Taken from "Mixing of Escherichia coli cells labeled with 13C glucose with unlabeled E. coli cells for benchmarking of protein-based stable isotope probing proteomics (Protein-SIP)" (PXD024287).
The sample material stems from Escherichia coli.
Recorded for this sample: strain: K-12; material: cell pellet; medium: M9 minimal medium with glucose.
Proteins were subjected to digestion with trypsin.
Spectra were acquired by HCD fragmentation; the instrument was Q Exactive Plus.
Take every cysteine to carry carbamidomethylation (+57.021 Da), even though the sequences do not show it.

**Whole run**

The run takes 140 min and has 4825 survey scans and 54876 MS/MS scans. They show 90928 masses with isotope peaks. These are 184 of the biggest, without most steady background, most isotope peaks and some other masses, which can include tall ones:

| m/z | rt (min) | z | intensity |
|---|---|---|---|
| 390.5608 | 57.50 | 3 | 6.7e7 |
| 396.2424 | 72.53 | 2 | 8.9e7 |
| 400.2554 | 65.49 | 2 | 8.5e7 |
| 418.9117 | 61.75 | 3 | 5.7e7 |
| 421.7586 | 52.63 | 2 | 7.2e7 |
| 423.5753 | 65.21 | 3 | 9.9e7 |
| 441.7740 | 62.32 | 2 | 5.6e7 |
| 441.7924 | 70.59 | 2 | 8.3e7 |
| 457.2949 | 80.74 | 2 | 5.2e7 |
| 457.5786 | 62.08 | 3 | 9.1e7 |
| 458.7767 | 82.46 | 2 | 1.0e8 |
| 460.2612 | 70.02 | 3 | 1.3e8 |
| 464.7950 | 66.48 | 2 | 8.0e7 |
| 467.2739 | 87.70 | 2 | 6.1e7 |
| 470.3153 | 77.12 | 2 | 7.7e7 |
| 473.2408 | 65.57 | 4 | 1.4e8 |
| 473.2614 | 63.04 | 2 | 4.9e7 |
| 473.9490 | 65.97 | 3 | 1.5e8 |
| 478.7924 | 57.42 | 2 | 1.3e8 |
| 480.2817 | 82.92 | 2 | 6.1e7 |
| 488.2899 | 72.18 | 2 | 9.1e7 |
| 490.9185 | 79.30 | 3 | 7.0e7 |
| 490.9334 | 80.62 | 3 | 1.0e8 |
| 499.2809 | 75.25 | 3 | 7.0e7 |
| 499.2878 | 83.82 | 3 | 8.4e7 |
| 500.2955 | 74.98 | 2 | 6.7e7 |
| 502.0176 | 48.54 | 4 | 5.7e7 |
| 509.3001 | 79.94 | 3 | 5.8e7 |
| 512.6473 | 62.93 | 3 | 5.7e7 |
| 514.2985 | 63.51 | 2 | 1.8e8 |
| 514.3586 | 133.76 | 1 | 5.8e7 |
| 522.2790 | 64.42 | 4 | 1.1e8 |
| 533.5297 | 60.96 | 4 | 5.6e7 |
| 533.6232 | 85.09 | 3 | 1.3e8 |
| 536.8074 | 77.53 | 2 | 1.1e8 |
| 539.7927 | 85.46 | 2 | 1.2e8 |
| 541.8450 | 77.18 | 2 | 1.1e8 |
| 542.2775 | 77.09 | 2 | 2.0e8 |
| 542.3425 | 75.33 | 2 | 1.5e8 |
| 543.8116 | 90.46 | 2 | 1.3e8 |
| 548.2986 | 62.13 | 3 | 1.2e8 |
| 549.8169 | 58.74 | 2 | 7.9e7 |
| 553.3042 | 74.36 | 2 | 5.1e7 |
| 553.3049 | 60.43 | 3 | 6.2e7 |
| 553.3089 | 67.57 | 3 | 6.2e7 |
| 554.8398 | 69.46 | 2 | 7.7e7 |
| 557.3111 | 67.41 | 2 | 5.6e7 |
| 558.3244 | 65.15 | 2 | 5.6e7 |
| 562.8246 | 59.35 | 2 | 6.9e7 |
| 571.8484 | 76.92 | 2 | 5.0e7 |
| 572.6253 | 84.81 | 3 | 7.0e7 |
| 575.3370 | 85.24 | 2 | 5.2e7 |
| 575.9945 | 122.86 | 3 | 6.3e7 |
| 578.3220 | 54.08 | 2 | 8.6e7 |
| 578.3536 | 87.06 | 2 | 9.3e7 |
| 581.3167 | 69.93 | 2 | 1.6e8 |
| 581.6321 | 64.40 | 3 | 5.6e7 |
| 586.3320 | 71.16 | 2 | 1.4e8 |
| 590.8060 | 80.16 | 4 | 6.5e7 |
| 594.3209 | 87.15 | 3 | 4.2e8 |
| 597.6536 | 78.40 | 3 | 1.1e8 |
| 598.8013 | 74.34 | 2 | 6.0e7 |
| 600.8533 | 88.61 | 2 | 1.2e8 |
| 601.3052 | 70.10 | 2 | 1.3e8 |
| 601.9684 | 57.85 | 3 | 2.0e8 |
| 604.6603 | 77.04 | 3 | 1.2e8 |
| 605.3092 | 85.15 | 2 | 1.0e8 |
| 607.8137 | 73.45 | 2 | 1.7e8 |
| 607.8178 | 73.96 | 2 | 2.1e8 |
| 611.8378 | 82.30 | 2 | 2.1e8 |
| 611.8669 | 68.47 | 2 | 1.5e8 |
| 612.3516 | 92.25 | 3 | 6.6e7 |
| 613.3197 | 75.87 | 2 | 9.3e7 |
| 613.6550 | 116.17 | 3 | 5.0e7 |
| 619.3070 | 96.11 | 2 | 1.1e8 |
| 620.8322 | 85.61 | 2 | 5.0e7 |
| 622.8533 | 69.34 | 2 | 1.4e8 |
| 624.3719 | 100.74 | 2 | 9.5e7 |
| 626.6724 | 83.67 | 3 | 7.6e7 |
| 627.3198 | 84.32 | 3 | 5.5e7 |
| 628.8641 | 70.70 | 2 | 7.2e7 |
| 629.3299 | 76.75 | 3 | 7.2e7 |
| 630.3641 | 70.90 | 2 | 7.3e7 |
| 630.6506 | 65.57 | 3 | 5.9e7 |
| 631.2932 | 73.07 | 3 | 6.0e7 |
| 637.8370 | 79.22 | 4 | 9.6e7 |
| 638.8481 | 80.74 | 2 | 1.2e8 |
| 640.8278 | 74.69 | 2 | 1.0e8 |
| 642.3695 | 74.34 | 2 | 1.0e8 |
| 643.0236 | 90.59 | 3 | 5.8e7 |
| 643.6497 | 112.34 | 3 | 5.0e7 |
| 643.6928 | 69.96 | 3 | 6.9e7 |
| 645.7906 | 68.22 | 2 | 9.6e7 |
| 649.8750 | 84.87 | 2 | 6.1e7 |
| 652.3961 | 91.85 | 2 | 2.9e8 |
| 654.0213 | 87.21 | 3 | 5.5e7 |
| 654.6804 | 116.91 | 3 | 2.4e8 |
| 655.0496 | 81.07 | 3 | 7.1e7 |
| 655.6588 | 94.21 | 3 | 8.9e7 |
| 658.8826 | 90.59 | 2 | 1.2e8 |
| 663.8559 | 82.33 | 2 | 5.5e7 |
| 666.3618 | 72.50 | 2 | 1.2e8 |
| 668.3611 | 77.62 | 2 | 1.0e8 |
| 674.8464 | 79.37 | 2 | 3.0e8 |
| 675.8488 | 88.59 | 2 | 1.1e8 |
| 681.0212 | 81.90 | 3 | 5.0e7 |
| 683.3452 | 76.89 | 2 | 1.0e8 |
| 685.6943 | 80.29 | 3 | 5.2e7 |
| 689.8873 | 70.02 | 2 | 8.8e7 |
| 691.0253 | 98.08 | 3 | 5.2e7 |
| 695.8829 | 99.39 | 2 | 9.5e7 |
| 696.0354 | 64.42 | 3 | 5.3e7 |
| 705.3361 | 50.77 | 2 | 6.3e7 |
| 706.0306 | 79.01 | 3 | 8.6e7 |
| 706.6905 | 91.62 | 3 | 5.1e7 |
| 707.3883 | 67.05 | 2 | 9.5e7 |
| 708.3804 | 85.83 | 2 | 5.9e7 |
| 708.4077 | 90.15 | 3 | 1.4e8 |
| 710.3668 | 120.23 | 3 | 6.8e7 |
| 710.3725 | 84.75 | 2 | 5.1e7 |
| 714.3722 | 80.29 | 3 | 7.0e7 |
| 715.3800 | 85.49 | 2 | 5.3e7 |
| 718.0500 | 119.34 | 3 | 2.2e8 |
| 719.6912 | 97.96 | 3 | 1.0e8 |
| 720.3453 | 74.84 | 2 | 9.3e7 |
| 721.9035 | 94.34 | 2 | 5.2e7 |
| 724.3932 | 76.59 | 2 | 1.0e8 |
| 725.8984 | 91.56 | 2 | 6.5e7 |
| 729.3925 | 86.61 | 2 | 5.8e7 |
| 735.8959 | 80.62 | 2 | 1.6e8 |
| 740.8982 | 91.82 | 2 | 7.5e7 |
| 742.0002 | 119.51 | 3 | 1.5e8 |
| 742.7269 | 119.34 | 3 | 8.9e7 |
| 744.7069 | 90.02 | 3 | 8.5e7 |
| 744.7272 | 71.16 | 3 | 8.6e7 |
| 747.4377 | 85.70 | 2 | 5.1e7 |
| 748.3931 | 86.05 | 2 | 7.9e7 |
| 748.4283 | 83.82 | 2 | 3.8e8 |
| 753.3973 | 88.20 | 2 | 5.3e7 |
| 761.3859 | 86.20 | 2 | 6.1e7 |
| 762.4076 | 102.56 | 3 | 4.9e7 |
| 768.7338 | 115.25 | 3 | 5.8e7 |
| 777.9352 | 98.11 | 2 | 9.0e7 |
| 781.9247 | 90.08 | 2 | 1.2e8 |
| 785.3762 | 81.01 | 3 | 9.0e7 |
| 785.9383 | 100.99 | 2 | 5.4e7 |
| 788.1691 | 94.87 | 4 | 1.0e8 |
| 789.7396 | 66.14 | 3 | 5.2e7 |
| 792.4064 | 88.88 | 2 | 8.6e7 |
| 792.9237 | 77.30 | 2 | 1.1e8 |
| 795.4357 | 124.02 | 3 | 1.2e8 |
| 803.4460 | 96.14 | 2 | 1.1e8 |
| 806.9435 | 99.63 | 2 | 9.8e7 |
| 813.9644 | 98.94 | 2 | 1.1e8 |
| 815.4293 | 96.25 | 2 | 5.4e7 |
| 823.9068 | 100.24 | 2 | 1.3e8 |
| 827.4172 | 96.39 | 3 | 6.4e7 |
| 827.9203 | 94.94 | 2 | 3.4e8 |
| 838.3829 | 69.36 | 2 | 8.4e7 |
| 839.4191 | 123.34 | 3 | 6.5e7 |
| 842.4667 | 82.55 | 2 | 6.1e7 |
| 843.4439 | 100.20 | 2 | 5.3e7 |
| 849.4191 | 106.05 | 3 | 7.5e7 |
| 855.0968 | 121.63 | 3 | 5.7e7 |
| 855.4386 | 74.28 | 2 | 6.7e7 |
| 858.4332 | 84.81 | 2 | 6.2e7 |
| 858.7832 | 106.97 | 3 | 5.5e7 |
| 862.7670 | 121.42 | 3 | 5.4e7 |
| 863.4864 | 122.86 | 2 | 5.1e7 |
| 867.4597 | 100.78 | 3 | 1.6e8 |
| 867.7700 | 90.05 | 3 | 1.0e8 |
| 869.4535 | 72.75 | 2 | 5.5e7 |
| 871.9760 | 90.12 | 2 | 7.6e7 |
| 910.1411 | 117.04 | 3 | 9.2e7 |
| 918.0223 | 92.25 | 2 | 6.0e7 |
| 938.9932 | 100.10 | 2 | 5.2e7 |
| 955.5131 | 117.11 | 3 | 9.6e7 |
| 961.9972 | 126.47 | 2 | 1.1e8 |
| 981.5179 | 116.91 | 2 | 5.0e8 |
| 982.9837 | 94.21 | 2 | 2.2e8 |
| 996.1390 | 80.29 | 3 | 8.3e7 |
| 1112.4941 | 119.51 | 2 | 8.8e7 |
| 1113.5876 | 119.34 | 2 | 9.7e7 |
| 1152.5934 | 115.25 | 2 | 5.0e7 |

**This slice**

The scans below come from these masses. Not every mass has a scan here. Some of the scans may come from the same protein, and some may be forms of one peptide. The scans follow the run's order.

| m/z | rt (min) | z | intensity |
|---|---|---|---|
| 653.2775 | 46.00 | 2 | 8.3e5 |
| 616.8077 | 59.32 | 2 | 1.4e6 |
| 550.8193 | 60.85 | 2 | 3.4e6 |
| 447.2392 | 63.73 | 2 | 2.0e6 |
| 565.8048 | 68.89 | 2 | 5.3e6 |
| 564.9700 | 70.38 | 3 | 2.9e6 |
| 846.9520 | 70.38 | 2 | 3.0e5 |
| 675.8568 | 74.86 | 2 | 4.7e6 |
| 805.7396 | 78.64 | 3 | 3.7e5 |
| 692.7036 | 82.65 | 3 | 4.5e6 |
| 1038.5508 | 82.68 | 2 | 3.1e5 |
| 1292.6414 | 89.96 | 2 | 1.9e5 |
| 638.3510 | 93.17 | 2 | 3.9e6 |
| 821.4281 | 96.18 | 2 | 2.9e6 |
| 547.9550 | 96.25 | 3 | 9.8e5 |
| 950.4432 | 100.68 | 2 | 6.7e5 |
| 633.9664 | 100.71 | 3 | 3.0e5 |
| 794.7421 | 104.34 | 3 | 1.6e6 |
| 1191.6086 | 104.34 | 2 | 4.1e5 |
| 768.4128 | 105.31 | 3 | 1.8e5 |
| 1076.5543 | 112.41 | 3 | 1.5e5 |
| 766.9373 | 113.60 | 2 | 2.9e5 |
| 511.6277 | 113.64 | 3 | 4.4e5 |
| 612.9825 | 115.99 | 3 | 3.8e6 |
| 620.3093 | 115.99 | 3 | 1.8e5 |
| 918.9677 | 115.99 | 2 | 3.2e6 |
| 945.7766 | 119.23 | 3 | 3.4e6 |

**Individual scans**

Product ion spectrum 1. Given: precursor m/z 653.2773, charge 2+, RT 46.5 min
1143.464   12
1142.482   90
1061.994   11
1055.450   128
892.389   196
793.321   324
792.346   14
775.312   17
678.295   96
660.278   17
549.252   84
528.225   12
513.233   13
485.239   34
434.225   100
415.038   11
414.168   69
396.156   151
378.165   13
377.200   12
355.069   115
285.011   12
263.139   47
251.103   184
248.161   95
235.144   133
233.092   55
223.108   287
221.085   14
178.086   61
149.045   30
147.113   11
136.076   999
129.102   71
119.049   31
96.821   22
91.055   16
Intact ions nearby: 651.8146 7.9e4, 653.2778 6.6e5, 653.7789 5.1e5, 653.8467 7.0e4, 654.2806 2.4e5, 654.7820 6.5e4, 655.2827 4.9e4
Annotated peaks: nothing assigned
Call: none found

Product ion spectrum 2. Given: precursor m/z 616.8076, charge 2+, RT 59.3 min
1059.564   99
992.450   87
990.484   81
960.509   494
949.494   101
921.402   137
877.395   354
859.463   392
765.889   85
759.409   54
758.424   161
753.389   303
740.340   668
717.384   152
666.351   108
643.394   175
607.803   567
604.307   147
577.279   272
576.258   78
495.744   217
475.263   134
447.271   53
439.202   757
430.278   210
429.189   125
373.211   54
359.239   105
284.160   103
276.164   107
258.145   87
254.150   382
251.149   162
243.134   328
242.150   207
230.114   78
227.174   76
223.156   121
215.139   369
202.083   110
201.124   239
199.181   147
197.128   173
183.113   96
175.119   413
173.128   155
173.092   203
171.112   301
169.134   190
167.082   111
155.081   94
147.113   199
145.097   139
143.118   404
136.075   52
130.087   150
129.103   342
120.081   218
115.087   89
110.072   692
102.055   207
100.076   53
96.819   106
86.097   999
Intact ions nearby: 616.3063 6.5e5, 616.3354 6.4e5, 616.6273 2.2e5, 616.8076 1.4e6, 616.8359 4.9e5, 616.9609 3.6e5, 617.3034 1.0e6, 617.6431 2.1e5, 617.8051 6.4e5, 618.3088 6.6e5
Annotated peaks:
- y1 +R, 175.119
- y4 +CLE, 577.279
- y5 +Y, 740.340
- y6 +H, 877.395
- y6++, 439.202
- y7 +L, 990.484
- y7++, 495.744
- b2 +EL, 243.134
- b4-H2O, 475.263
- a1, 102.055
- a2, 215.139
- prec-H2O++, 607.803
- internal LL-CO, 199.181
- internal LH-CO, 223.156
- internal LL, 227.174
- internal LH, 251.149
- immonium L/I, 86.097
- immonium H, 110.072
- immonium Y, 136.075
Call: ELLHYCLER
Confidence: 80%
Other possibilities: none of these (confidence 20%)
Source protein: ADP-L-glycero-D-manno-heptose-6-epimerase (hldD, P67911), if the peptide is right

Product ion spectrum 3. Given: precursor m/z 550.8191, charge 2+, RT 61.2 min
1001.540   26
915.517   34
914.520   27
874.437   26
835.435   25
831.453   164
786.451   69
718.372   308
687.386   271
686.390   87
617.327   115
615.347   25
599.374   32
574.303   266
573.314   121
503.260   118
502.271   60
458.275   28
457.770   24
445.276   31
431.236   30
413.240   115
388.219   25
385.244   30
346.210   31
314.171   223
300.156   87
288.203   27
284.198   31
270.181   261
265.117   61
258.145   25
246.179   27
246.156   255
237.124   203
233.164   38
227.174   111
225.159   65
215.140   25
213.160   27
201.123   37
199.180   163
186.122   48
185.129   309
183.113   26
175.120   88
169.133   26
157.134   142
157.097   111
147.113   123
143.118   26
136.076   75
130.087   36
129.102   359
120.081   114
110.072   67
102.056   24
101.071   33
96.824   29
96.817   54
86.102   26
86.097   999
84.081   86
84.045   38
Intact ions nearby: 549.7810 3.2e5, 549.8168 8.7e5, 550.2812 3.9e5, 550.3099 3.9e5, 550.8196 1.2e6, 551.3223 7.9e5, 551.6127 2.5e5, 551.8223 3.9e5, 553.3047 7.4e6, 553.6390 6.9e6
Annotated peaks:
- y1 +K, 147.113
- y3 +AQ, 346.210
- y4 +V, 445.276
- y6 +GD, 617.327
- y7 +T, 718.372
- y8 +L, 831.453
- b2 +VG, 157.097
- b3 +L, 270.181
- y1-NH3, 130.087
- y2-NH3, 258.145
- a2, 129.102
- internal LL-CO, 199.180
- internal LT, 215.140
- internal LL, 227.174
- internal GLL, 284.198
- internal GLLT, 385.244
- immonium Q-NH3, 84.045
- immonium K-NH3, 84.081
- immonium L/I, 86.097
- immonium Q, 101.071
Call: VGLLTGDVAQK
Confidence: 99%
Source protein: ATP-dependent RNA helicase RhlB (rhlB, Q8XAT4)

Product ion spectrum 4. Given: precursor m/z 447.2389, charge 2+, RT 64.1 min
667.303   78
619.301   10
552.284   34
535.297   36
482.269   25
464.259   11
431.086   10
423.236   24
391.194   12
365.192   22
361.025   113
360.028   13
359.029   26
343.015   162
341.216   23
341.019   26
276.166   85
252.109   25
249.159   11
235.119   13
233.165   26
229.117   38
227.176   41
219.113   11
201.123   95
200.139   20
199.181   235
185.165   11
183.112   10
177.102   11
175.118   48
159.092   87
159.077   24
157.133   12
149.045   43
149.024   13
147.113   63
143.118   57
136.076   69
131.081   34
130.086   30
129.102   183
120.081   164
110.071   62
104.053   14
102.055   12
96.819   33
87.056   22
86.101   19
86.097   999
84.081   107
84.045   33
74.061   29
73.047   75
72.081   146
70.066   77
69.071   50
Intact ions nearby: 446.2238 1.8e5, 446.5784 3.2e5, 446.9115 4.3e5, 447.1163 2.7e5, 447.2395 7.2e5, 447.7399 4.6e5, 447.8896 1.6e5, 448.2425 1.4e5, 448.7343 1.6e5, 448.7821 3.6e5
Annotated peaks:
- y1 +R, 175.118
- y2 +T, 276.166
- y3 +F, 423.236
- y4 +E, 552.284
- y5 +D, 667.303
- b2 +IL, 227.176
- a2, 199.181
- internal LD-CO, 201.123
- internal LD, 229.117
- immonium T, 74.061
- immonium E-H2O, 84.045
- immonium L/I, 86.097
- immonium E, 102.055
- immonium F, 120.081
Call: ILDEFTR
Confidence: 99%
Source protein: ATP-dependent RNA helicase RhlB (rhlB, Q8XAT4)

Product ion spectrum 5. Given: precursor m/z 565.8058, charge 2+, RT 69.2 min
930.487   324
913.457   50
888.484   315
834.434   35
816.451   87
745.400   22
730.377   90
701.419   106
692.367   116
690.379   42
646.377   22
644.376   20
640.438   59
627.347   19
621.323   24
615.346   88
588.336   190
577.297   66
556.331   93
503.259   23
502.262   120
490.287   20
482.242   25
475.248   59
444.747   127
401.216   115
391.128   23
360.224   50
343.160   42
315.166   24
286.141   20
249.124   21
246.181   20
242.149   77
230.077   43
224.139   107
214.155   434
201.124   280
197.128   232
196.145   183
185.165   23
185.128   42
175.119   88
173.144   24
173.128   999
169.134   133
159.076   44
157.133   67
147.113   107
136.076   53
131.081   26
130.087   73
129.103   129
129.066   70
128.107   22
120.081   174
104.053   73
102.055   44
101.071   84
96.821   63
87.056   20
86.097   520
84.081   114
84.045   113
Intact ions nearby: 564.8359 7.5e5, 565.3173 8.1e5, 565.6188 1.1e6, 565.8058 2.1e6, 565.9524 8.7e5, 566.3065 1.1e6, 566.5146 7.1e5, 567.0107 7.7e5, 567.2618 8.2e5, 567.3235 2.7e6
Annotated peaks:
- y1 +K, 147.113
- y2 +V, 246.181
- y3 +N, 360.224
- y4 +D, 475.248
- y5 +L, 588.336
- y6 +I, 701.419
- y7 +D, 816.451
- y8 +N, 930.487
- b2 +TV, 201.124
- b3 +N, 315.166
- y1-H2O, 129.103
- y1-NH3, 130.087
- y8-NH3, 913.457
- a2, 173.128
- internal ND, 230.077
- internal NDI, 343.160
- immonium K-NH3, 84.081
- immonium L/I, 86.097
- immonium N, 87.056
Call: TVNDILDNVK
Confidence: 99%
Source protein: Histidinol dehydrogenase (hisD, P06988)
Another precursor seems to contribute: KYDAVISGMDITPER (3+, m/z 565.62): y1 175.119, y3 401.216, y4 502.262, b5 577.297, y5 615.346, b6 690.379, y6 730.377, b8 834.434

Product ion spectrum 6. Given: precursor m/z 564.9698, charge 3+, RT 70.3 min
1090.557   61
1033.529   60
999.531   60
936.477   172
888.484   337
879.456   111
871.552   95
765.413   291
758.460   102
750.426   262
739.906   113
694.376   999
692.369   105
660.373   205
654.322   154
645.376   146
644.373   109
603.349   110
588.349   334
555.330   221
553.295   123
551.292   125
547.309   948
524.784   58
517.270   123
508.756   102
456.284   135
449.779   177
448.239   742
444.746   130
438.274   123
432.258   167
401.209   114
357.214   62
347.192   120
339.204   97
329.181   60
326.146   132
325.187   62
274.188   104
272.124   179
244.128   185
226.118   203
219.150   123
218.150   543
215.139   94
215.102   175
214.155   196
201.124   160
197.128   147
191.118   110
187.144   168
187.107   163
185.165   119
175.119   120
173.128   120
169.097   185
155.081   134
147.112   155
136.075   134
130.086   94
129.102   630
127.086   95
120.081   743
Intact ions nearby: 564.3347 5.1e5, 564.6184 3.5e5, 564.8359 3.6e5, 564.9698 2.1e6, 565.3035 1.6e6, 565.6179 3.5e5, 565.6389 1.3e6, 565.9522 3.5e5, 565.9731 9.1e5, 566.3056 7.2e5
Annotated peaks:
- y1 +K, 147.112
- y2 +A, 218.150
- y3 +E, 347.192
- y4 +T, 448.239
- y5 +V, 547.309
- y6 +F, 694.376
- y7 +A, 765.413
- y8 +N, 879.456
- y9 +G, 936.477
- y10 +P, 1033.529
- y10++, 517.270
- y11 +G, 1090.557
- y14++ +KIF, 739.906
- b2 +VD, 215.102
- b4 +KI, 456.284
- b5 +F, 603.349
- b6 +G, 660.373
- b10, 999.531
- y1-H2O, 129.102
- y1-NH3, 130.086
- y2-NH3, 201.124
- y3-H2O, 329.181
- y10-NH3++, 508.756
- b3-H2O, 325.187
- b4-H2O, 438.274
- a2, 187.107
- internal GP-CO, 127.086
- internal GP, 155.081
- internal DK, 244.128
- internal GPGN, 326.146
- internal DKI, 357.214
- immonium F, 120.081
Call: VDKIFGPGNAFVTEAK
Confidence: 99%
Source protein: Histidinol dehydrogenase (hisD, P06988)

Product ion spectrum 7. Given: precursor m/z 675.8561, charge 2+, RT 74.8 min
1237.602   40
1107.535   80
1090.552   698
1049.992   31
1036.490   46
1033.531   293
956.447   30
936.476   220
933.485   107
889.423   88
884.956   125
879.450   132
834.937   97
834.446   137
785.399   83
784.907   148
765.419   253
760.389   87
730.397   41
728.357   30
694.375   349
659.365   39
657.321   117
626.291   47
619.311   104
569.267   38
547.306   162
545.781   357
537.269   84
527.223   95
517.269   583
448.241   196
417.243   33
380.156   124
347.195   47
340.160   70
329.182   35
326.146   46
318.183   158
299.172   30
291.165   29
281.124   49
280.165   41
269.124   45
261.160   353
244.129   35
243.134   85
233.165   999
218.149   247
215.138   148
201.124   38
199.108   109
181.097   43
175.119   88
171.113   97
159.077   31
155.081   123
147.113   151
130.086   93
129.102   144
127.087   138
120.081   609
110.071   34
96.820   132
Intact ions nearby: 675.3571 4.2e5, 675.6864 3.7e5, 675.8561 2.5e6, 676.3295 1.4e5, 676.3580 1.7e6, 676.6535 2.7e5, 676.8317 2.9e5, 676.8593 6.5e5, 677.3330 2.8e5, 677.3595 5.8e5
Against scan 6, the neutral mass is about 342.19 Da lighter. Shared peaks include scan 6's y5, y6, y7, y8, y9, y10, y10++ and y11. Moved by the same mass: scan 6's b5 to 261.160 (b2 here), b6 to 318.183 (b3 here).
Annotated peaks:
- y1 +K, 147.113
- y2 +A, 218.149
- y3 +E, 347.195
- y4 +T, 448.241
- y5 +V, 547.306
- y6 +F, 694.375
- y7 +A, 765.419
- y8 +N, 879.450
- y9 +G, 936.476
- y10 +P, 1033.531
- y10++, 517.269
- y11 +G, 1090.552
- y11++, 545.781
- y12 +F, 1237.602
- y12++, 619.311
- b2 +IF, 261.160
- b3 +G, 318.183
- y1-H2O, 129.102
- y1-NH3, 130.086
- y2-NH3, 201.124
- y3-H2O, 329.182
- y11-NH3++, 537.269
- b6-NH3, 569.267
- a2, 233.165
- internal GP-CO, 127.087
- internal GP, 155.081
- internal PGN, 269.124
- internal GPGN, 326.146
- internal PGNA, 340.160
- immonium F, 120.081
Call: IFGPGNAFVTEAK
Confidence: 99%
Source protein: Histidinol dehydrogenase (hisD, P06988)

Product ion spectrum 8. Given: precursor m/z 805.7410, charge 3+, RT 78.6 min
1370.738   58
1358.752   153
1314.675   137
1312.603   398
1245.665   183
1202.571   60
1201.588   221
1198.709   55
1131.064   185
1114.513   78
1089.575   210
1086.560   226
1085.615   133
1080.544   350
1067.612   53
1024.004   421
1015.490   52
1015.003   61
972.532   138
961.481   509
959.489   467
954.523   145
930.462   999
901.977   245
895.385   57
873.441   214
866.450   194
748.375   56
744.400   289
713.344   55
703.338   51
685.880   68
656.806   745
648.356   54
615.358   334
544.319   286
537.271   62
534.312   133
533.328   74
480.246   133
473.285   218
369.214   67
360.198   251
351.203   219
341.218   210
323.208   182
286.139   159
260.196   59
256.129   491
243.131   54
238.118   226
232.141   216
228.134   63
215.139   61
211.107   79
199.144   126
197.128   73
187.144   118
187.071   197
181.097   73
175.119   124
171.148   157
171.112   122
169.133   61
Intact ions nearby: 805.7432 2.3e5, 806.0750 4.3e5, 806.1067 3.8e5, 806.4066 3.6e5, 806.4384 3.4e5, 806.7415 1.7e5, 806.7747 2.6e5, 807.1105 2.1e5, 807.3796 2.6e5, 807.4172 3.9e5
Annotated peaks:
- y2 +IK, 260.196
- y5 +ATT, 533.328
- y6 +D, 648.356
- y9 +PTD, 961.481
- y10 +K, 1089.575
- y12 +GV, 1245.665
- y13 +L, 1358.752
- y16++ +CNV, 866.450
- y17++ +A, 901.977
- y18++ +D, 959.489
- y19++ +E, 1024.004
- y20++ +L, 1080.544
- y21++ +T, 1131.064
- b3 +GPT, 256.129
- b4 +L, 369.214
- y19-H2O++, 1015.003
- y19-NH3++, 1015.490
- b3-H2O, 238.118
- b4-H2O, 351.203
- b5-H2O, 480.246
- a3, 228.134
- a4, 341.218
Call: GPTLEDACNVLGVKPTDDATTIK
Confidence: 99%
Source protein: Co-chaperone protein DjlA (djlA, Q7AHS5)

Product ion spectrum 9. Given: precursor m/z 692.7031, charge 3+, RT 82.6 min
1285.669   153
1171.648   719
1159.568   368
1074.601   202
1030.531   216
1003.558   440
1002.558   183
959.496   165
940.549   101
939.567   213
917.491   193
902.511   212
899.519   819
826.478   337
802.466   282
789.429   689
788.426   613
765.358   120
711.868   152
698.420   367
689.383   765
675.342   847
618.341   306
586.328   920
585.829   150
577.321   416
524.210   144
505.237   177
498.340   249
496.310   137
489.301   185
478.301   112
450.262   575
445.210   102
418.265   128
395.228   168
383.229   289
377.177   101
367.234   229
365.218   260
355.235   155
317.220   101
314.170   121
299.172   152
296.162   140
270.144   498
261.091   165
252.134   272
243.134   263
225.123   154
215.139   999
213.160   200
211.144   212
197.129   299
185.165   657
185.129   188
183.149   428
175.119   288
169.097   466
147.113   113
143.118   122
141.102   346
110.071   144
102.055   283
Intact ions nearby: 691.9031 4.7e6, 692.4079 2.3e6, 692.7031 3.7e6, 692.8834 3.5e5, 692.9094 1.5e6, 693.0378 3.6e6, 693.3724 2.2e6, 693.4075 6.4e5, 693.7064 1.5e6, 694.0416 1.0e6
Annotated peaks:
- y1 +K, 147.113
- y3 +GL, 317.220
- y4 +T, 418.265
- y5 +A, 489.301
- y6 +E, 618.341
- y7 +A, 689.383
- y8 +L, 802.466
- y9 +P, 899.519
- y9++, 450.262
- y13, 1285.669
- y14++ +H, 711.868
- y18++, 917.491
- b2 +EL, 243.134
- b3 +A, 314.170
- b2-H2O, 225.123
- b3-H2O, 296.162
- b4-H2O, 395.228
- b9-H2O, 959.496
- b10-H2O, 1030.531
- b11-H2O, 1159.568
- a1, 102.055
- a2, 215.139
- internal AVQ, 299.172
- immonium H, 110.071
Call: ELAVQIHADAEPLAEATGLK
Confidence: 99%
Source protein: ATP-dependent RNA helicase RhlB (rhlB, Q8XAT4)
Another precursor seems to contribute: VIPATILGIQSDR (2+, m/z 691.90): y1 175.119, b2 213.160, y3 377.177, y4 505.237, y6 675.342, y7 788.426, y9 1002.558

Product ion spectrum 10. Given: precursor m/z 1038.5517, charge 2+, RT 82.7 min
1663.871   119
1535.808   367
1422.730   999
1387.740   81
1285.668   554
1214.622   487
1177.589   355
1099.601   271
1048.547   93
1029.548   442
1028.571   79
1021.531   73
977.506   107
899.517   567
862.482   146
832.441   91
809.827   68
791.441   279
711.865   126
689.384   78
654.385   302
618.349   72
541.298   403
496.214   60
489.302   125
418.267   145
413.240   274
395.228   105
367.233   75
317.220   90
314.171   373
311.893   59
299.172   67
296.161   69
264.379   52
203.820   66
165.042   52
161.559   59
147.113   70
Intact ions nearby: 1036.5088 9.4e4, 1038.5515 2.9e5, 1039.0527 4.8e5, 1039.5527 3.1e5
The same neutral mass as scan 9, at another charge and at about the same time. Recurring here: scan 9's y3, y4, y5, y6, y7, y9, y13 and y14++.
Annotated peaks:
- y1 +K, 147.113
- y3 +GL, 317.220
- y4 +T, 418.267
- y5 +A, 489.302
- y6 +E, 618.349
- y7 +A, 689.384
- y9 +PL, 899.517
- y10 +E, 1028.571
- y11 +A, 1099.601
- y12 +D, 1214.622
- y13 +A, 1285.668
- y14 +H, 1422.730
- y14++, 711.865
- y15 +I, 1535.808
- y16 +Q, 1663.871
- y16++, 832.441
- b3 +ELA, 314.171
- b4 +V, 413.240
- b5 +Q, 541.298
- b6 +I, 654.385
- b7 +H, 791.441
- b8 +A, 862.482
- b9 +D, 977.506
- b10 +A, 1048.547
- b11 +E, 1177.589
- b13 +PL, 1387.740
- b3-H2O, 296.161
- b4-H2O, 395.228
- prec-H2O++, 1029.548
- internal AVQ, 299.172
Call: ELAVQIHADAEPLAEATGLK
Confidence: 99%
Source protein: ATP-dependent RNA helicase RhlB (rhlB, Q8XAT4)

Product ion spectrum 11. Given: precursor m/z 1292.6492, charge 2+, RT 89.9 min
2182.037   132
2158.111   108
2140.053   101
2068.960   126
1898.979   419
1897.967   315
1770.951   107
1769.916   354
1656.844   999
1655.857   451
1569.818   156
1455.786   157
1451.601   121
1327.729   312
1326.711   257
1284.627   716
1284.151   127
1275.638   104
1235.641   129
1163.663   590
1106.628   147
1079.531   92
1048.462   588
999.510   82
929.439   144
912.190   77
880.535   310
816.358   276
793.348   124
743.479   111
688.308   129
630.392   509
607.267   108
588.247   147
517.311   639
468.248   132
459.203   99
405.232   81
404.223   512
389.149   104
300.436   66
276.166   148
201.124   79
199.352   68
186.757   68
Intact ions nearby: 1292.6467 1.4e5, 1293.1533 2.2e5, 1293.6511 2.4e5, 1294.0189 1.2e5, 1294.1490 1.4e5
Annotated peaks:
- y2 +TR, 276.166
- y3 +Q, 404.223
- y4 +I, 517.311
- y5 +I, 630.392
- y6 +L, 743.479
- y7 +H, 880.535
- y9 +PE, 1106.628
- y10 +G, 1163.663
- y11 +Y, 1326.711
- y14 +SNQ, 1655.857
- y16 +EI, 1897.967
- b5, 588.247
- b7 +VE, 816.358
- b8 +I, 929.439
- y18-NH3, 2140.053
- a2, 201.124
- prec-NH3++, 1284.151
- internal CVE, 389.149
- internal AQCV, 459.203
- y16 iso1, 1898.979
Call: DLAQCVEISNQYGPEHLIIQTR
Confidence: 99%
Source protein: Histidinol dehydrogenase (hisD, P06988)

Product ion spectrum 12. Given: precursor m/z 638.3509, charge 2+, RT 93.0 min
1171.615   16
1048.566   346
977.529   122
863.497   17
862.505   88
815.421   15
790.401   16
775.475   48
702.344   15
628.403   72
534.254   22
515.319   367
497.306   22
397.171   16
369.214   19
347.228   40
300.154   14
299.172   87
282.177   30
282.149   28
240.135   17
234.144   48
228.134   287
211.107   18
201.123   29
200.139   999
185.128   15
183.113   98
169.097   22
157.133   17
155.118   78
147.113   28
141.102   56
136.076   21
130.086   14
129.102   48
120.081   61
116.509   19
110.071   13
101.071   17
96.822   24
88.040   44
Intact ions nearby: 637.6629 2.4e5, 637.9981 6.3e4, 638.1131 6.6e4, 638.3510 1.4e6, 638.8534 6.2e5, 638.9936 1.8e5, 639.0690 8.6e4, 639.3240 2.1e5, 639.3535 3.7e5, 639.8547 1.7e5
Annotated peaks:
- y1 +K, 147.113
- y2 +S, 234.144
- y3 +L, 347.228
- y5 +PA, 515.319
- y6 +L, 628.403
- y7 +F, 775.475
- y8 +S, 862.505
- y9 +D, 977.529
- y10 +A, 1048.566
- b2 +NI, 228.134
- b3 +A, 299.172
- y1-H2O, 129.102
- y1-NH3, 130.086
- y5-H2O, 497.306
- b2-NH3, 211.107
- b4-NH3, 397.171
- a2, 200.139
- internal PA-CO, 141.102
- internal IA-CO, 157.133
- internal PA, 169.097
- internal LS-H2O, 183.113
- internal IA, 185.128
- internal LS, 201.123
- internal IAD, 300.154
- internal PALS, 369.214
- immonium D, 88.040
- immonium F, 120.081
Call: NIADSFLPALSK
Confidence: 99%
Source protein: Gamma-glutamyl phosphate reductase (proA, P07004)

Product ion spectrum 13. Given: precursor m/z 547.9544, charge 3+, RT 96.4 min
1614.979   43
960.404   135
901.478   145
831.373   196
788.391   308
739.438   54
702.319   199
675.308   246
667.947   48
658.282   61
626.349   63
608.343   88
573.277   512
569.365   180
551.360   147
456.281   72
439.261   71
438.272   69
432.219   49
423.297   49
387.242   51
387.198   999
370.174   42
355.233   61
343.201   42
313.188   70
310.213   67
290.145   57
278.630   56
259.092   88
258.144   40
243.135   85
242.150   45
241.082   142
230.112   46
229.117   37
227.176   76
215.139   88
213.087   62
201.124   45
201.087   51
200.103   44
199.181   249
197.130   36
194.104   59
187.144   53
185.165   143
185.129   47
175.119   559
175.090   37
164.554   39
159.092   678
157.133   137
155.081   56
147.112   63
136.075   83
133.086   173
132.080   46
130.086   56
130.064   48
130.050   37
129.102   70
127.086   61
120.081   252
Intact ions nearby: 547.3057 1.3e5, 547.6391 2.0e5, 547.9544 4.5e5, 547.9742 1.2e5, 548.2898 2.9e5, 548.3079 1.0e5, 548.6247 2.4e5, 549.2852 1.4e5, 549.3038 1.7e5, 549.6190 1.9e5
Annotated peaks:
- y1 +R, 175.119
- y2 +D, 290.145
- y3 +P, 387.198
- y3++, 194.104
- y4 +W, 573.277
- y5 +E, 702.319
- y7 +EE, 960.404
- b2 +LL, 227.176
- b3 +Q, 355.233
- b4 +T, 456.281
- b5 +L, 569.365
- y3-NH3, 370.174
- y4-NH3++, 278.630
- b4-H2O, 438.272
- b5-H2O, 551.360
- a2, 199.181
- internal TL-CO, 187.144
- internal TL-H2O, 197.130
- internal PD, 213.087
- internal TL, 215.139
- internal QT, 230.112
- internal EE-H2O, 241.082
- internal LQ, 242.150
- internal IE, 243.135
- internal EE, 259.092
- immonium W, 159.092
Call: LLQTLIEEEWPDR
Confidence: 99%
Source protein: ATP-dependent RNA helicase RhlB (rhlB, Q8XAT4)

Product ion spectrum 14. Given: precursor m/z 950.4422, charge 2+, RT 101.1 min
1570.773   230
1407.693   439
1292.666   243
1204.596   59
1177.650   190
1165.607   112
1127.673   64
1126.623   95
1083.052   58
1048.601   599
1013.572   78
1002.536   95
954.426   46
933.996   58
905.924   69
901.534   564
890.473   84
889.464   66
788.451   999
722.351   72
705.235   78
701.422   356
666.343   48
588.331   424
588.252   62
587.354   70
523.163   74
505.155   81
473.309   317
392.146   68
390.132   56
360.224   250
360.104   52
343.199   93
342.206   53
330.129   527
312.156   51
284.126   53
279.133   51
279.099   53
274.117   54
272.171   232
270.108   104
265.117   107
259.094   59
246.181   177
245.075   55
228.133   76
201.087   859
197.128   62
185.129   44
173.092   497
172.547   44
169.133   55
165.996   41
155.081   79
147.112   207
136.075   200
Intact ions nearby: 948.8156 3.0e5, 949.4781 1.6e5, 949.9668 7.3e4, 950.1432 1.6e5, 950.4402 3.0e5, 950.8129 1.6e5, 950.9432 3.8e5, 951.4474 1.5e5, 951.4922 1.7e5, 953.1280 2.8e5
Annotated peaks:
- y1 +K, 147.112
- y2 +V, 246.181
- y3 +N, 360.224
- y4 +L, 473.309
- y5 +D, 588.331
- y6 +L, 701.422
- y7 +S, 788.451
- y8 +L, 901.534
- y9 +F, 1048.601
- y10 +E, 1177.650
- y11 +D, 1292.666
- y12 +D, 1407.693
- y13 +Y, 1570.773
- b2 +AE, 201.087
- b3 +E, 330.129
- y3-NH3, 343.199
- y15-H2O++, 905.924
- b6-H2O, 705.235
- a2, 173.092
- internal LN, 228.133
- internal DE, 245.075
- internal EE, 259.094
- internal YD, 279.099
- internal DDE, 360.104
- internal DEF, 392.146
- internal EYDD, 523.163
- immonium Y, 136.075
Call: AEEYDDEFLSLDLNVK
Confidence: 99%
Source protein: Gamma-glutamyl phosphate reductase (proA, P07004)

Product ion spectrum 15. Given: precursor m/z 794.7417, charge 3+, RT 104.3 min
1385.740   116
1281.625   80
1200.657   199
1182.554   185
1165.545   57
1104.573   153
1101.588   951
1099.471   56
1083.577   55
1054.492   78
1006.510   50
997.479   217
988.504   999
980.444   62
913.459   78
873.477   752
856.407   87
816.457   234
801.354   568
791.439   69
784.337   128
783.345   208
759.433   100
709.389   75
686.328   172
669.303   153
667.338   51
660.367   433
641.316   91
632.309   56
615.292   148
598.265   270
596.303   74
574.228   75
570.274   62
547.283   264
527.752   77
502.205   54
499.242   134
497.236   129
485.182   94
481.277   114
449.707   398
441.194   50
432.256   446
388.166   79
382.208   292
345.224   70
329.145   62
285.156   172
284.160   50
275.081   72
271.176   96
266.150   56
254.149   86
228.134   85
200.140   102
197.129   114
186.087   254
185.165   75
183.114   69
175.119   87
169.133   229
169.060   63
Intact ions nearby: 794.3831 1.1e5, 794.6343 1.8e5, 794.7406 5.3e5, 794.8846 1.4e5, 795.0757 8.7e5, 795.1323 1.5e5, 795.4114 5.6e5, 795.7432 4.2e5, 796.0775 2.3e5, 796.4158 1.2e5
Annotated peaks:
- y1 +R, 175.119
- y3 +GL, 345.224
- y4 +S, 432.256
- y5 +D, 547.283
- y6 +L, 660.367
- y7 +V, 759.433
- y8 +G, 816.457
- y9 +G, 873.477
- y10 +D, 988.504
- y11 +I, 1101.588
- y12 +V, 1200.657
- y14 +GQ, 1385.740
- y16++ +PV, 791.439
- b2 +QV, 228.134
- b3 +C, 388.166
- b4 +N, 502.205
- b5 +L, 615.292
- b6 +A, 686.328
- b7 +D, 801.354
- b9 +PV, 997.479
- b10 +G, 1054.492
- b11 +Q, 1182.554
- b12 +V, 1281.625
- y2-NH3, 271.176
- y11-H2O, 1083.577
- b4-NH3, 485.182
- b5-NH3, 598.265
- b6-NH3, 669.303
- b7-H2O, 783.345
- b9-NH3, 980.444
- a2, 200.140
- internal PV-CO, 169.133
- internal GQ, 186.087
- internal PV, 197.129
- internal PVG, 254.149
- internal CN, 275.081
- internal VGQ, 285.156
- internal DGGV, 329.145
- internal PVGQ, 382.208
- internal PVGQV, 481.277
Call: QVCNLADPVGQVIDGGVLDSGLR
Confidence: 99%
Source protein: Gamma-glutamyl phosphate reductase (proA, P07004)

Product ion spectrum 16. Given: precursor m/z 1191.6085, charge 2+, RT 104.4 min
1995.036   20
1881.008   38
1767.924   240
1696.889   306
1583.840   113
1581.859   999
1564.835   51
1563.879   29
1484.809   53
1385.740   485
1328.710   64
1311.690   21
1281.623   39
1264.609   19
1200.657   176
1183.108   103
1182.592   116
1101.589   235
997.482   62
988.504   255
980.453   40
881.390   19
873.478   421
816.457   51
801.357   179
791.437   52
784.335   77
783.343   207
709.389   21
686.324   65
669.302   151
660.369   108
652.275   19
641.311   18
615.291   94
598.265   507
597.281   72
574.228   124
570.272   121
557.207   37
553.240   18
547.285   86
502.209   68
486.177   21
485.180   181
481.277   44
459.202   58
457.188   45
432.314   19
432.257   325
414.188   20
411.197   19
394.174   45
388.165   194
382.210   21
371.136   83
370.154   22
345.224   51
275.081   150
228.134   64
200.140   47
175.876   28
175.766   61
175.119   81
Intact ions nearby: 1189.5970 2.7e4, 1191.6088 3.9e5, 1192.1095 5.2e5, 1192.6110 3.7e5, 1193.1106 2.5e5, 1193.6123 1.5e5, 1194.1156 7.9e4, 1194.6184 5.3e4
Same neutral mass as scan 15, at another charge and at about the same time. Shared peaks include that scan's y6, y8, y9, y10, y11, y12, y14 and y16++.
Annotated peaks:
- y1 +R, 175.119
- y3 +GL, 345.224
- y4 +S, 432.257
- y5 +D, 547.285
- y6 +L, 660.369
- y8 +GV, 816.457
- y9 +G, 873.478
- y10 +D, 988.504
- y11 +I, 1101.589
- y12 +V, 1200.657
- y13 +Q, 1328.710
- y14 +G, 1385.740
- y15 +V, 1484.809
- y16 +P, 1581.859
- y16++, 791.437
- y17 +D, 1696.889
- y18 +A, 1767.924
- y19 +L, 1881.008
- y20 +N, 1995.036
- b2 +QV, 228.134
- b3 +C, 388.165
- b4 +N, 502.209
- b5 +L, 615.291
- b6 +A, 686.324
- b7 +D, 801.357
- b9 +PV, 997.482
- b12 +GQV, 1281.623
- y13-NH3, 1311.690
- y16-NH3, 1564.835
- b3-H2O, 370.154
- b3-NH3, 371.136
- b4-NH3, 485.180
- b5-H2O, 597.281
- b5-NH3, 598.265
- b6-NH3, 669.302
- b7-H2O, 783.343
- b7-NH3, 784.335
- b8-NH3, 881.390
- b9-NH3, 980.453
- b12-NH3, 1264.609
- a2, 200.140
- prec-H2O++, 1182.592
- internal CN, 275.081
- internal PVGQ, 382.210
- internal CNLA, 459.202
- internal PVGQV, 481.277
Call: QVCNLADPVGQVIDGGVLDSGLR
Confidence: 99%
Source protein: Gamma-glutamyl phosphate reductase (proA, P07004)

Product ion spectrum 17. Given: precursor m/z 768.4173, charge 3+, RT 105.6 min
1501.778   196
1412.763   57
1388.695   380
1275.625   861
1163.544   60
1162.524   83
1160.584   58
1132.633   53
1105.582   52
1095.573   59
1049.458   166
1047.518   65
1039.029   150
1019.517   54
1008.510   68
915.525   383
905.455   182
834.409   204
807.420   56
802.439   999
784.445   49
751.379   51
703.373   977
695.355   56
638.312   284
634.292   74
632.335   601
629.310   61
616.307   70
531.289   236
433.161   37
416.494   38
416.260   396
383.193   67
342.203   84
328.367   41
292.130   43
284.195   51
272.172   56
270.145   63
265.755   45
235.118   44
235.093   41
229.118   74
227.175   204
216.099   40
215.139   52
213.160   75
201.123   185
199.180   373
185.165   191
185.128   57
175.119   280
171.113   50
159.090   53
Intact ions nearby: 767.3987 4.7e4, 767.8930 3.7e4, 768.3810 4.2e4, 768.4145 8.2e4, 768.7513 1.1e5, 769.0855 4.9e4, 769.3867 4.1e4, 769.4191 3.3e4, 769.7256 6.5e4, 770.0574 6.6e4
Annotated peaks:
- y1 +R, 175.119
- y4 +VAA, 416.260
- y5 +D, 531.289
- y6 +T, 632.335
- y7 +A, 703.373
- y8 +V, 802.439
- y9 +L, 915.525
- y19++, 1039.029
- y20++ +L, 1095.573
- b2 +IL, 227.175
- b3 +D, 342.203
- b9, 1047.518
- b10 +L, 1160.584
- b11 +D, 1275.625
- b11++, 638.312
- b12 +I, 1388.695
- b13 +L, 1501.778
- b11-H2O++, 629.310
- a2, 199.180
- a9, 1019.517
- internal VA, 171.113
- internal LV-CO, 185.165
- internal LD-CO, 201.123
- internal LV, 213.160
- internal LD, 229.118
- internal LVA, 284.195
Call: ILDEFTRGDLDILVATDVAAR
Confidence: 90%
Source protein: ATP-dependent RNA helicase RhlB (rhlB, Q8XAT4)

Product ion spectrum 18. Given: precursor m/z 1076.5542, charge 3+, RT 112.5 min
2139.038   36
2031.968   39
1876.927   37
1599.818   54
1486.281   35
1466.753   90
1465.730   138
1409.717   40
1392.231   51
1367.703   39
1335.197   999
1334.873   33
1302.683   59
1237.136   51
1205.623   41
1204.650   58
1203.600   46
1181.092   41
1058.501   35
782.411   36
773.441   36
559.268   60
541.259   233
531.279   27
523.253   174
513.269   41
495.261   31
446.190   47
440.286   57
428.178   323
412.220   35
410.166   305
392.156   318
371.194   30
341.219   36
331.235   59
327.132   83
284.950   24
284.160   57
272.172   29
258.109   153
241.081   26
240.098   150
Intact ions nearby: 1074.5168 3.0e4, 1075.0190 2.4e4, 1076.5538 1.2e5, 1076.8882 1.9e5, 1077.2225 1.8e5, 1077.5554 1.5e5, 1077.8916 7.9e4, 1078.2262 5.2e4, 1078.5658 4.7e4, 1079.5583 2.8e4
Annotated peaks:
- y3 +ALK, 331.235
- y7, 773.441
- y11, 1203.600
- y12 +V, 1302.683
- y13 +Y, 1465.730
- y18, 2031.968
- y23++, 1237.136
- y25++ +PV, 1335.197
- b2 +EQ, 258.109
- b4 +ST, 446.190
- b5 +I, 559.268
- b2-H2O, 240.098
- b2-NH3, 241.081
- b3-H2O, 327.132
- b4-H2O, 428.178
- b5-H2O, 541.259
- a5, 531.279
Call: EQSTIPVITGGIGVCHIYVDESVEIAEALK
Confidence: 90%
Source protein: Gamma-glutamyl phosphate reductase (proA, P07004)

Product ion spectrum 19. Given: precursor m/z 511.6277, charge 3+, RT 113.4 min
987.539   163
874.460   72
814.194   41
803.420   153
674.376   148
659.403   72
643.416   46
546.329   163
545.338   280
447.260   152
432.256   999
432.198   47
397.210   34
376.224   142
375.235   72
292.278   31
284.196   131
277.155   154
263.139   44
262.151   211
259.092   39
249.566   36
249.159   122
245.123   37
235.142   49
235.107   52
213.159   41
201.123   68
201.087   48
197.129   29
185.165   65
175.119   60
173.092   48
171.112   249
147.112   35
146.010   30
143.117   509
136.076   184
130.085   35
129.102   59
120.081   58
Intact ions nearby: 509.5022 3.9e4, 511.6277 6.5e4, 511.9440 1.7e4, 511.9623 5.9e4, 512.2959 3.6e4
Annotated peaks:
- y1 +R, 175.119
- y2 +S, 262.151
- y3 +I, 375.235
- y4 +G, 432.256
- y5 +L, 545.338
- y6 +E, 674.376
- y7 +E, 803.420
- y8 +A, 874.460
- y9 +I, 987.539
- b2 +AV, 171.112
- b3 +L, 284.196
- b4 +Y, 447.260
- b5 +V, 546.329
- b6 +I, 659.403
- y2-NH3, 245.123
- a2, 143.117
- internal AE-CO, 173.092
- internal VL-CO, 185.165
- internal AE, 201.087
- internal IS, 201.123
- internal VL, 213.159
- internal YV-CO, 235.142
- internal LY-CO, 249.159
- internal EE, 259.092
- internal YV, 263.139
- internal LY, 277.155
- internal VLY, 376.224
- immonium Y, 136.076
Call: AVLYVIAEELGISR
Confidence: 99%
Source protein: Co-chaperone protein DjlA (djlA, Q7AHS5)

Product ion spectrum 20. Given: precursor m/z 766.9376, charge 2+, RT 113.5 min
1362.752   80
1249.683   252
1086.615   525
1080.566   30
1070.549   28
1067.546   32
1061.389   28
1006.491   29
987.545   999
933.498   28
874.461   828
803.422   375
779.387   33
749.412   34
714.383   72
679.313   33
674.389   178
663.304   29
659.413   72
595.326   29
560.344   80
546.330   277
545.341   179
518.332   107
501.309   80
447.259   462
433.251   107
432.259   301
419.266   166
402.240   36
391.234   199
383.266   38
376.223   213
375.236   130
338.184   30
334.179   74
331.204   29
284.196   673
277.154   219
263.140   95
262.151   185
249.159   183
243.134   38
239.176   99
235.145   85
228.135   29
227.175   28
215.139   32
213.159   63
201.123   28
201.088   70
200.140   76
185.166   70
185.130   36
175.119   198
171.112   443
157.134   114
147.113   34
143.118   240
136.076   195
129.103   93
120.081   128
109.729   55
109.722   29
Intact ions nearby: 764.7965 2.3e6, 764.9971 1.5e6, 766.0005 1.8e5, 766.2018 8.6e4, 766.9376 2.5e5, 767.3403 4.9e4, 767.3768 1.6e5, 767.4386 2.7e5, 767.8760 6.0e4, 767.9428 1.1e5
Same neutral mass as scan 19, in a different charge state and at about the same time. The peaks in common include that scan's y2, y3, y4, y5, y6, y7, y8 and y9.
Annotated peaks:
- y1 +R, 175.119
- y2 +S, 262.151
- y3 +I, 375.236
- y4 +G, 432.259
- y5 +L, 545.341
- y6 +E, 674.389
- y7 +E, 803.422
- y8 +A, 874.461
- y9 +I, 987.545
- y10 +V, 1086.615
- y11 +Y, 1249.683
- y12 +L, 1362.752
- b2 +AV, 171.112
- b3 +L, 284.196
- b4 +Y, 447.259
- b5 +V, 546.330
- b6 +I, 659.413
- a2, 143.118
- a4, 419.266
- a5, 518.332
- internal IA-CO, 157.134
- internal IA, 185.130
- internal VL-CO, 185.166
- internal AE, 201.088
- internal IS, 201.123
- internal VL, 213.159
- internal EL-CO, 215.139
- internal YV-CO, 235.145
- internal EL, 243.134
- internal LY-CO, 249.159
- internal YV, 263.140
- internal LY, 277.154
- internal VLY, 376.223
- immonium Y, 136.076
Call: AVLYVIAEELGISR
Confidence: 99%
Source protein: Co-chaperone protein DjlA (djlA, Q7AHS5)

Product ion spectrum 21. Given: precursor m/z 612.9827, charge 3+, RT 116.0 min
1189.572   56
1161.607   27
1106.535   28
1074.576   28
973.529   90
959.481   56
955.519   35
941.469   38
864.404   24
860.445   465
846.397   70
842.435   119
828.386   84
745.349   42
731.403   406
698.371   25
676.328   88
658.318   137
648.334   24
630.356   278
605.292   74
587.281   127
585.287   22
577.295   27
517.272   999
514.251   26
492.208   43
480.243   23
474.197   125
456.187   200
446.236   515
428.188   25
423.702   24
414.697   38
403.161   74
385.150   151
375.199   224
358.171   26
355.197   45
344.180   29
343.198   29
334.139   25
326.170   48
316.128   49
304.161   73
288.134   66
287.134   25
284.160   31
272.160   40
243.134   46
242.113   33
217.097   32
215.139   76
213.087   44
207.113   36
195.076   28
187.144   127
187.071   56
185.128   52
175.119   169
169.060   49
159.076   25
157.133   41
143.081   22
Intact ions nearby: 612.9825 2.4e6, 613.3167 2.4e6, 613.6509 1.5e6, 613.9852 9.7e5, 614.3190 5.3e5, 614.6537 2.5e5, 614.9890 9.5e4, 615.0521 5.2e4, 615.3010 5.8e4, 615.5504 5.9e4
Annotated peaks:
- y1 +R, 175.119
- y2 +E, 304.161
- y3 +A, 375.199
- y4 +A, 446.236
- y5 +A, 517.272
- y6 +L, 630.356
- y7 +T, 731.403
- y8 +E, 860.445
- y9 +I, 973.529
- y10 +T, 1074.576
- y11 +S, 1161.607
- b2 +EG, 187.071
- b3 +F, 334.139
- b5 +SA, 492.208
- b6 +L, 605.292
- b7 +A, 676.328
- b9 +ST, 864.404
- b11 +IE, 1106.535
- y2-NH3, 287.134
- y3-NH3, 358.171
- y8-H2O, 842.435
- y9-H2O, 955.519
- b2-H2O, 169.060
- b3-H2O, 316.128
- b4-H2O, 403.161
- b5-H2O, 474.197
- b6-H2O, 587.281
- b7-H2O, 658.318
- b8-H2O, 745.349
- b9-H2O, 846.397
- b10-H2O, 959.481
- b12-H2O, 1189.572
- a2, 159.076
- a6, 577.295
- a7, 648.334
- internal AA, 143.081
- internal AL-CO, 157.133
- internal AL, 185.128
- internal TI-CO, 187.144
- internal TI, 215.139
- internal IE, 243.134
- internal SAL, 272.160
- internal TIE-H2O, 326.170
- internal SALA, 343.198
- internal TIE, 344.180
Call: EGFSALASTIETLAAAER
Confidence: 99%
Source protein: Histidinol dehydrogenase (hisD, P06988)

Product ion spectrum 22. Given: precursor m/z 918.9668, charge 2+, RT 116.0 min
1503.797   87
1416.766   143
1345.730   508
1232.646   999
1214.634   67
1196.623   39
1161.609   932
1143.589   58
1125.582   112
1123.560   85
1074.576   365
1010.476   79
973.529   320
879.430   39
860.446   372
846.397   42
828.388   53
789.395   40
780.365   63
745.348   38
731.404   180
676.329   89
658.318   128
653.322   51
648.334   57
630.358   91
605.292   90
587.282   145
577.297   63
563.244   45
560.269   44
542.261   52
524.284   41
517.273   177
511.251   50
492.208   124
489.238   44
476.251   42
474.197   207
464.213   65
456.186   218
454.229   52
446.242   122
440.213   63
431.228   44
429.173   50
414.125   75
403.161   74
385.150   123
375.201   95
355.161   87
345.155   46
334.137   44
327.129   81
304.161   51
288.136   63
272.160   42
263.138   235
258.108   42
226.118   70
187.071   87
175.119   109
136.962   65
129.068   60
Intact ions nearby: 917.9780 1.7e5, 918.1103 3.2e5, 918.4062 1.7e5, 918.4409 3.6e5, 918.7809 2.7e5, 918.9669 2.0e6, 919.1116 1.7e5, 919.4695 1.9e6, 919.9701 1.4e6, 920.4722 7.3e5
Same neutral mass as scan 21, in a different charge state and at about the same time. Recurring here: scan 21's y3, y5, y6, y7, y8, y9, y10 and y11.
Annotated peaks:
- y1 +R, 175.119
- y2 +E, 304.161
- y3 +A, 375.201
- y5 +AA, 517.273
- y6 +L, 630.358
- y7 +T, 731.404
- y8 +E, 860.446
- y9 +I, 973.529
- y10 +T, 1074.576
- y11 +S, 1161.609
- y12 +A, 1232.646
- y13 +L, 1345.730
- y14 +A, 1416.766
- y15 +S, 1503.797
- b2 +EG, 187.071
- b3 +F, 334.137
- b5 +SA, 492.208
- b6 +L, 605.292
- b7 +A, 676.329
- y11-H2O, 1143.589
- y12-H2O, 1214.634
- b4-H2O, 403.161
- b5-H2O, 474.197
- b6-H2O, 587.282
- b7-H2O, 658.318
- b8-H2O, 745.348
- b9-H2O, 846.397
- a5, 464.213
- a6, 577.297
- a7, 648.334
- internal SAL, 272.160
Call: EGFSALASTIETLAAAER
Confidence: 99%
Source protein: Histidinol dehydrogenase (hisD, P06988)

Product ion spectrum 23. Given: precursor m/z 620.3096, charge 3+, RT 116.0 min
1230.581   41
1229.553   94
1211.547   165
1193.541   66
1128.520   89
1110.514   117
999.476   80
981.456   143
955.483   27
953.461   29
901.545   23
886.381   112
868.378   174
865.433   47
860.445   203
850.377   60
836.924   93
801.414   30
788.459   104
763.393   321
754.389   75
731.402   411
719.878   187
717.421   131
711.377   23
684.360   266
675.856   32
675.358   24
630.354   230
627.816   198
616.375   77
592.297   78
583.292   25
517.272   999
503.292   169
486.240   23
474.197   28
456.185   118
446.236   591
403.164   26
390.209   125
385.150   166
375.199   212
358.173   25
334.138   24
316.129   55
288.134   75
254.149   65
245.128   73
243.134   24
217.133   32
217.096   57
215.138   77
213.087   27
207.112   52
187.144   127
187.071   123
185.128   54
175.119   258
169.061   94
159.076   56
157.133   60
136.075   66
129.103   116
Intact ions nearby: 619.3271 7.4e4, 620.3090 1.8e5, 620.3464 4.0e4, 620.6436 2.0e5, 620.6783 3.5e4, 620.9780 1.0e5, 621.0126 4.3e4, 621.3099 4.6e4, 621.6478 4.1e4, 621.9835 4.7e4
Annotated peaks: nothing assigned
Call: no confident match

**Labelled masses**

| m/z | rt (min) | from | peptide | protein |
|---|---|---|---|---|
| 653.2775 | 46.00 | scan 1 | no label | - |
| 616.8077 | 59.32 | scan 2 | ELLHYCLER (uncertain) | hldD, if the peptide is right |
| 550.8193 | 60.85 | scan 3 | VGLLTGDVAQK | rhlB |
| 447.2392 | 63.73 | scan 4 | ILDEFTR | rhlB |
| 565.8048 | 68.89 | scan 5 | TVNDILDNVK | hisD |
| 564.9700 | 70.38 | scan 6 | VDKIFGPGNAFVTEAK | hisD |
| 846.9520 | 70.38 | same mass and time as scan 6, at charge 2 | VDKIFGPGNAFVTEAK | hisD |
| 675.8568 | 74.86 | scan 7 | IFGPGNAFVTEAK | hisD |
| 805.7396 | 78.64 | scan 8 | GPTLEDACNVLGVKPTDDATTIK | djlA |
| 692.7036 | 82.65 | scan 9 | ELAVQIHADAEPLAEATGLK | rhlB |
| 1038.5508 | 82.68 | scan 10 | ELAVQIHADAEPLAEATGLK | rhlB |
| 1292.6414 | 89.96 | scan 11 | DLAQCVEISNQYGPEHLIIQTR | hisD |
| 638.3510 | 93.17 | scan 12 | NIADSFLPALSK | proA |
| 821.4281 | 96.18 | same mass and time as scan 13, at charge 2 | LLQTLIEEEWPDR | rhlB |
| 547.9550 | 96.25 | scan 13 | LLQTLIEEEWPDR | rhlB |
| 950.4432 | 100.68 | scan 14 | AEEYDDEFLSLDLNVK | proA |
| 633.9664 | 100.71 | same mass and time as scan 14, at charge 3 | AEEYDDEFLSLDLNVK | proA |
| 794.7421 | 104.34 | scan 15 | QVCNLADPVGQVIDGGVLDSGLR | proA |
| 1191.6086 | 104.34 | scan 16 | QVCNLADPVGQVIDGGVLDSGLR | proA |
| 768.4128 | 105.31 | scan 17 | ILDEFTRGDLDILVATDVAAR | rhlB |
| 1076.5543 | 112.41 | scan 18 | EQSTIPVITGGIGVCHIYVDESVEIAEALK | proA |
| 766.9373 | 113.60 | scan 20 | AVLYVIAEELGISR | djlA |
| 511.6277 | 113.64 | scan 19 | AVLYVIAEELGISR | djlA |
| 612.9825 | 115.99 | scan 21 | EGFSALASTIETLAAAER | hisD |
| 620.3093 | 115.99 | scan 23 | no label | - |
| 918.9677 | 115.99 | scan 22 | EGFSALASTIETLAAAER | hisD |
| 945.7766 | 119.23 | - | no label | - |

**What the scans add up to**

- Scans 3, 4, 9, 10, 13 and 17: 5 peptides of ATP-dependent RNA helicase RhlB (rhlB, Q8XAT4). These scans cover residues 95-114, 246-258, 283-293 and 298-318 of its 421 residues.
- Scans 5, 6, 7, 11, 21 and 22: 5 peptides of Histidinol dehydrogenase (hisD, P06988). These scans cover residues 35-44, 203-218, 312-333 and 398-415 of its 434 residues.
- Scans 8, 19 and 20: 2 peptides of Co-chaperone protein DjlA (djlA, Q7AHS5). These scans cover residues 152-165 and 200-222 of its 271 residues.
- Scans 12, 14, 15, 16 and 18: 4 peptides of Gamma-glutamyl phosphate reductase (proA, P07004). These scans cover residues 82-104, 211-240, 264-275 and 306-321 of its 417 residues.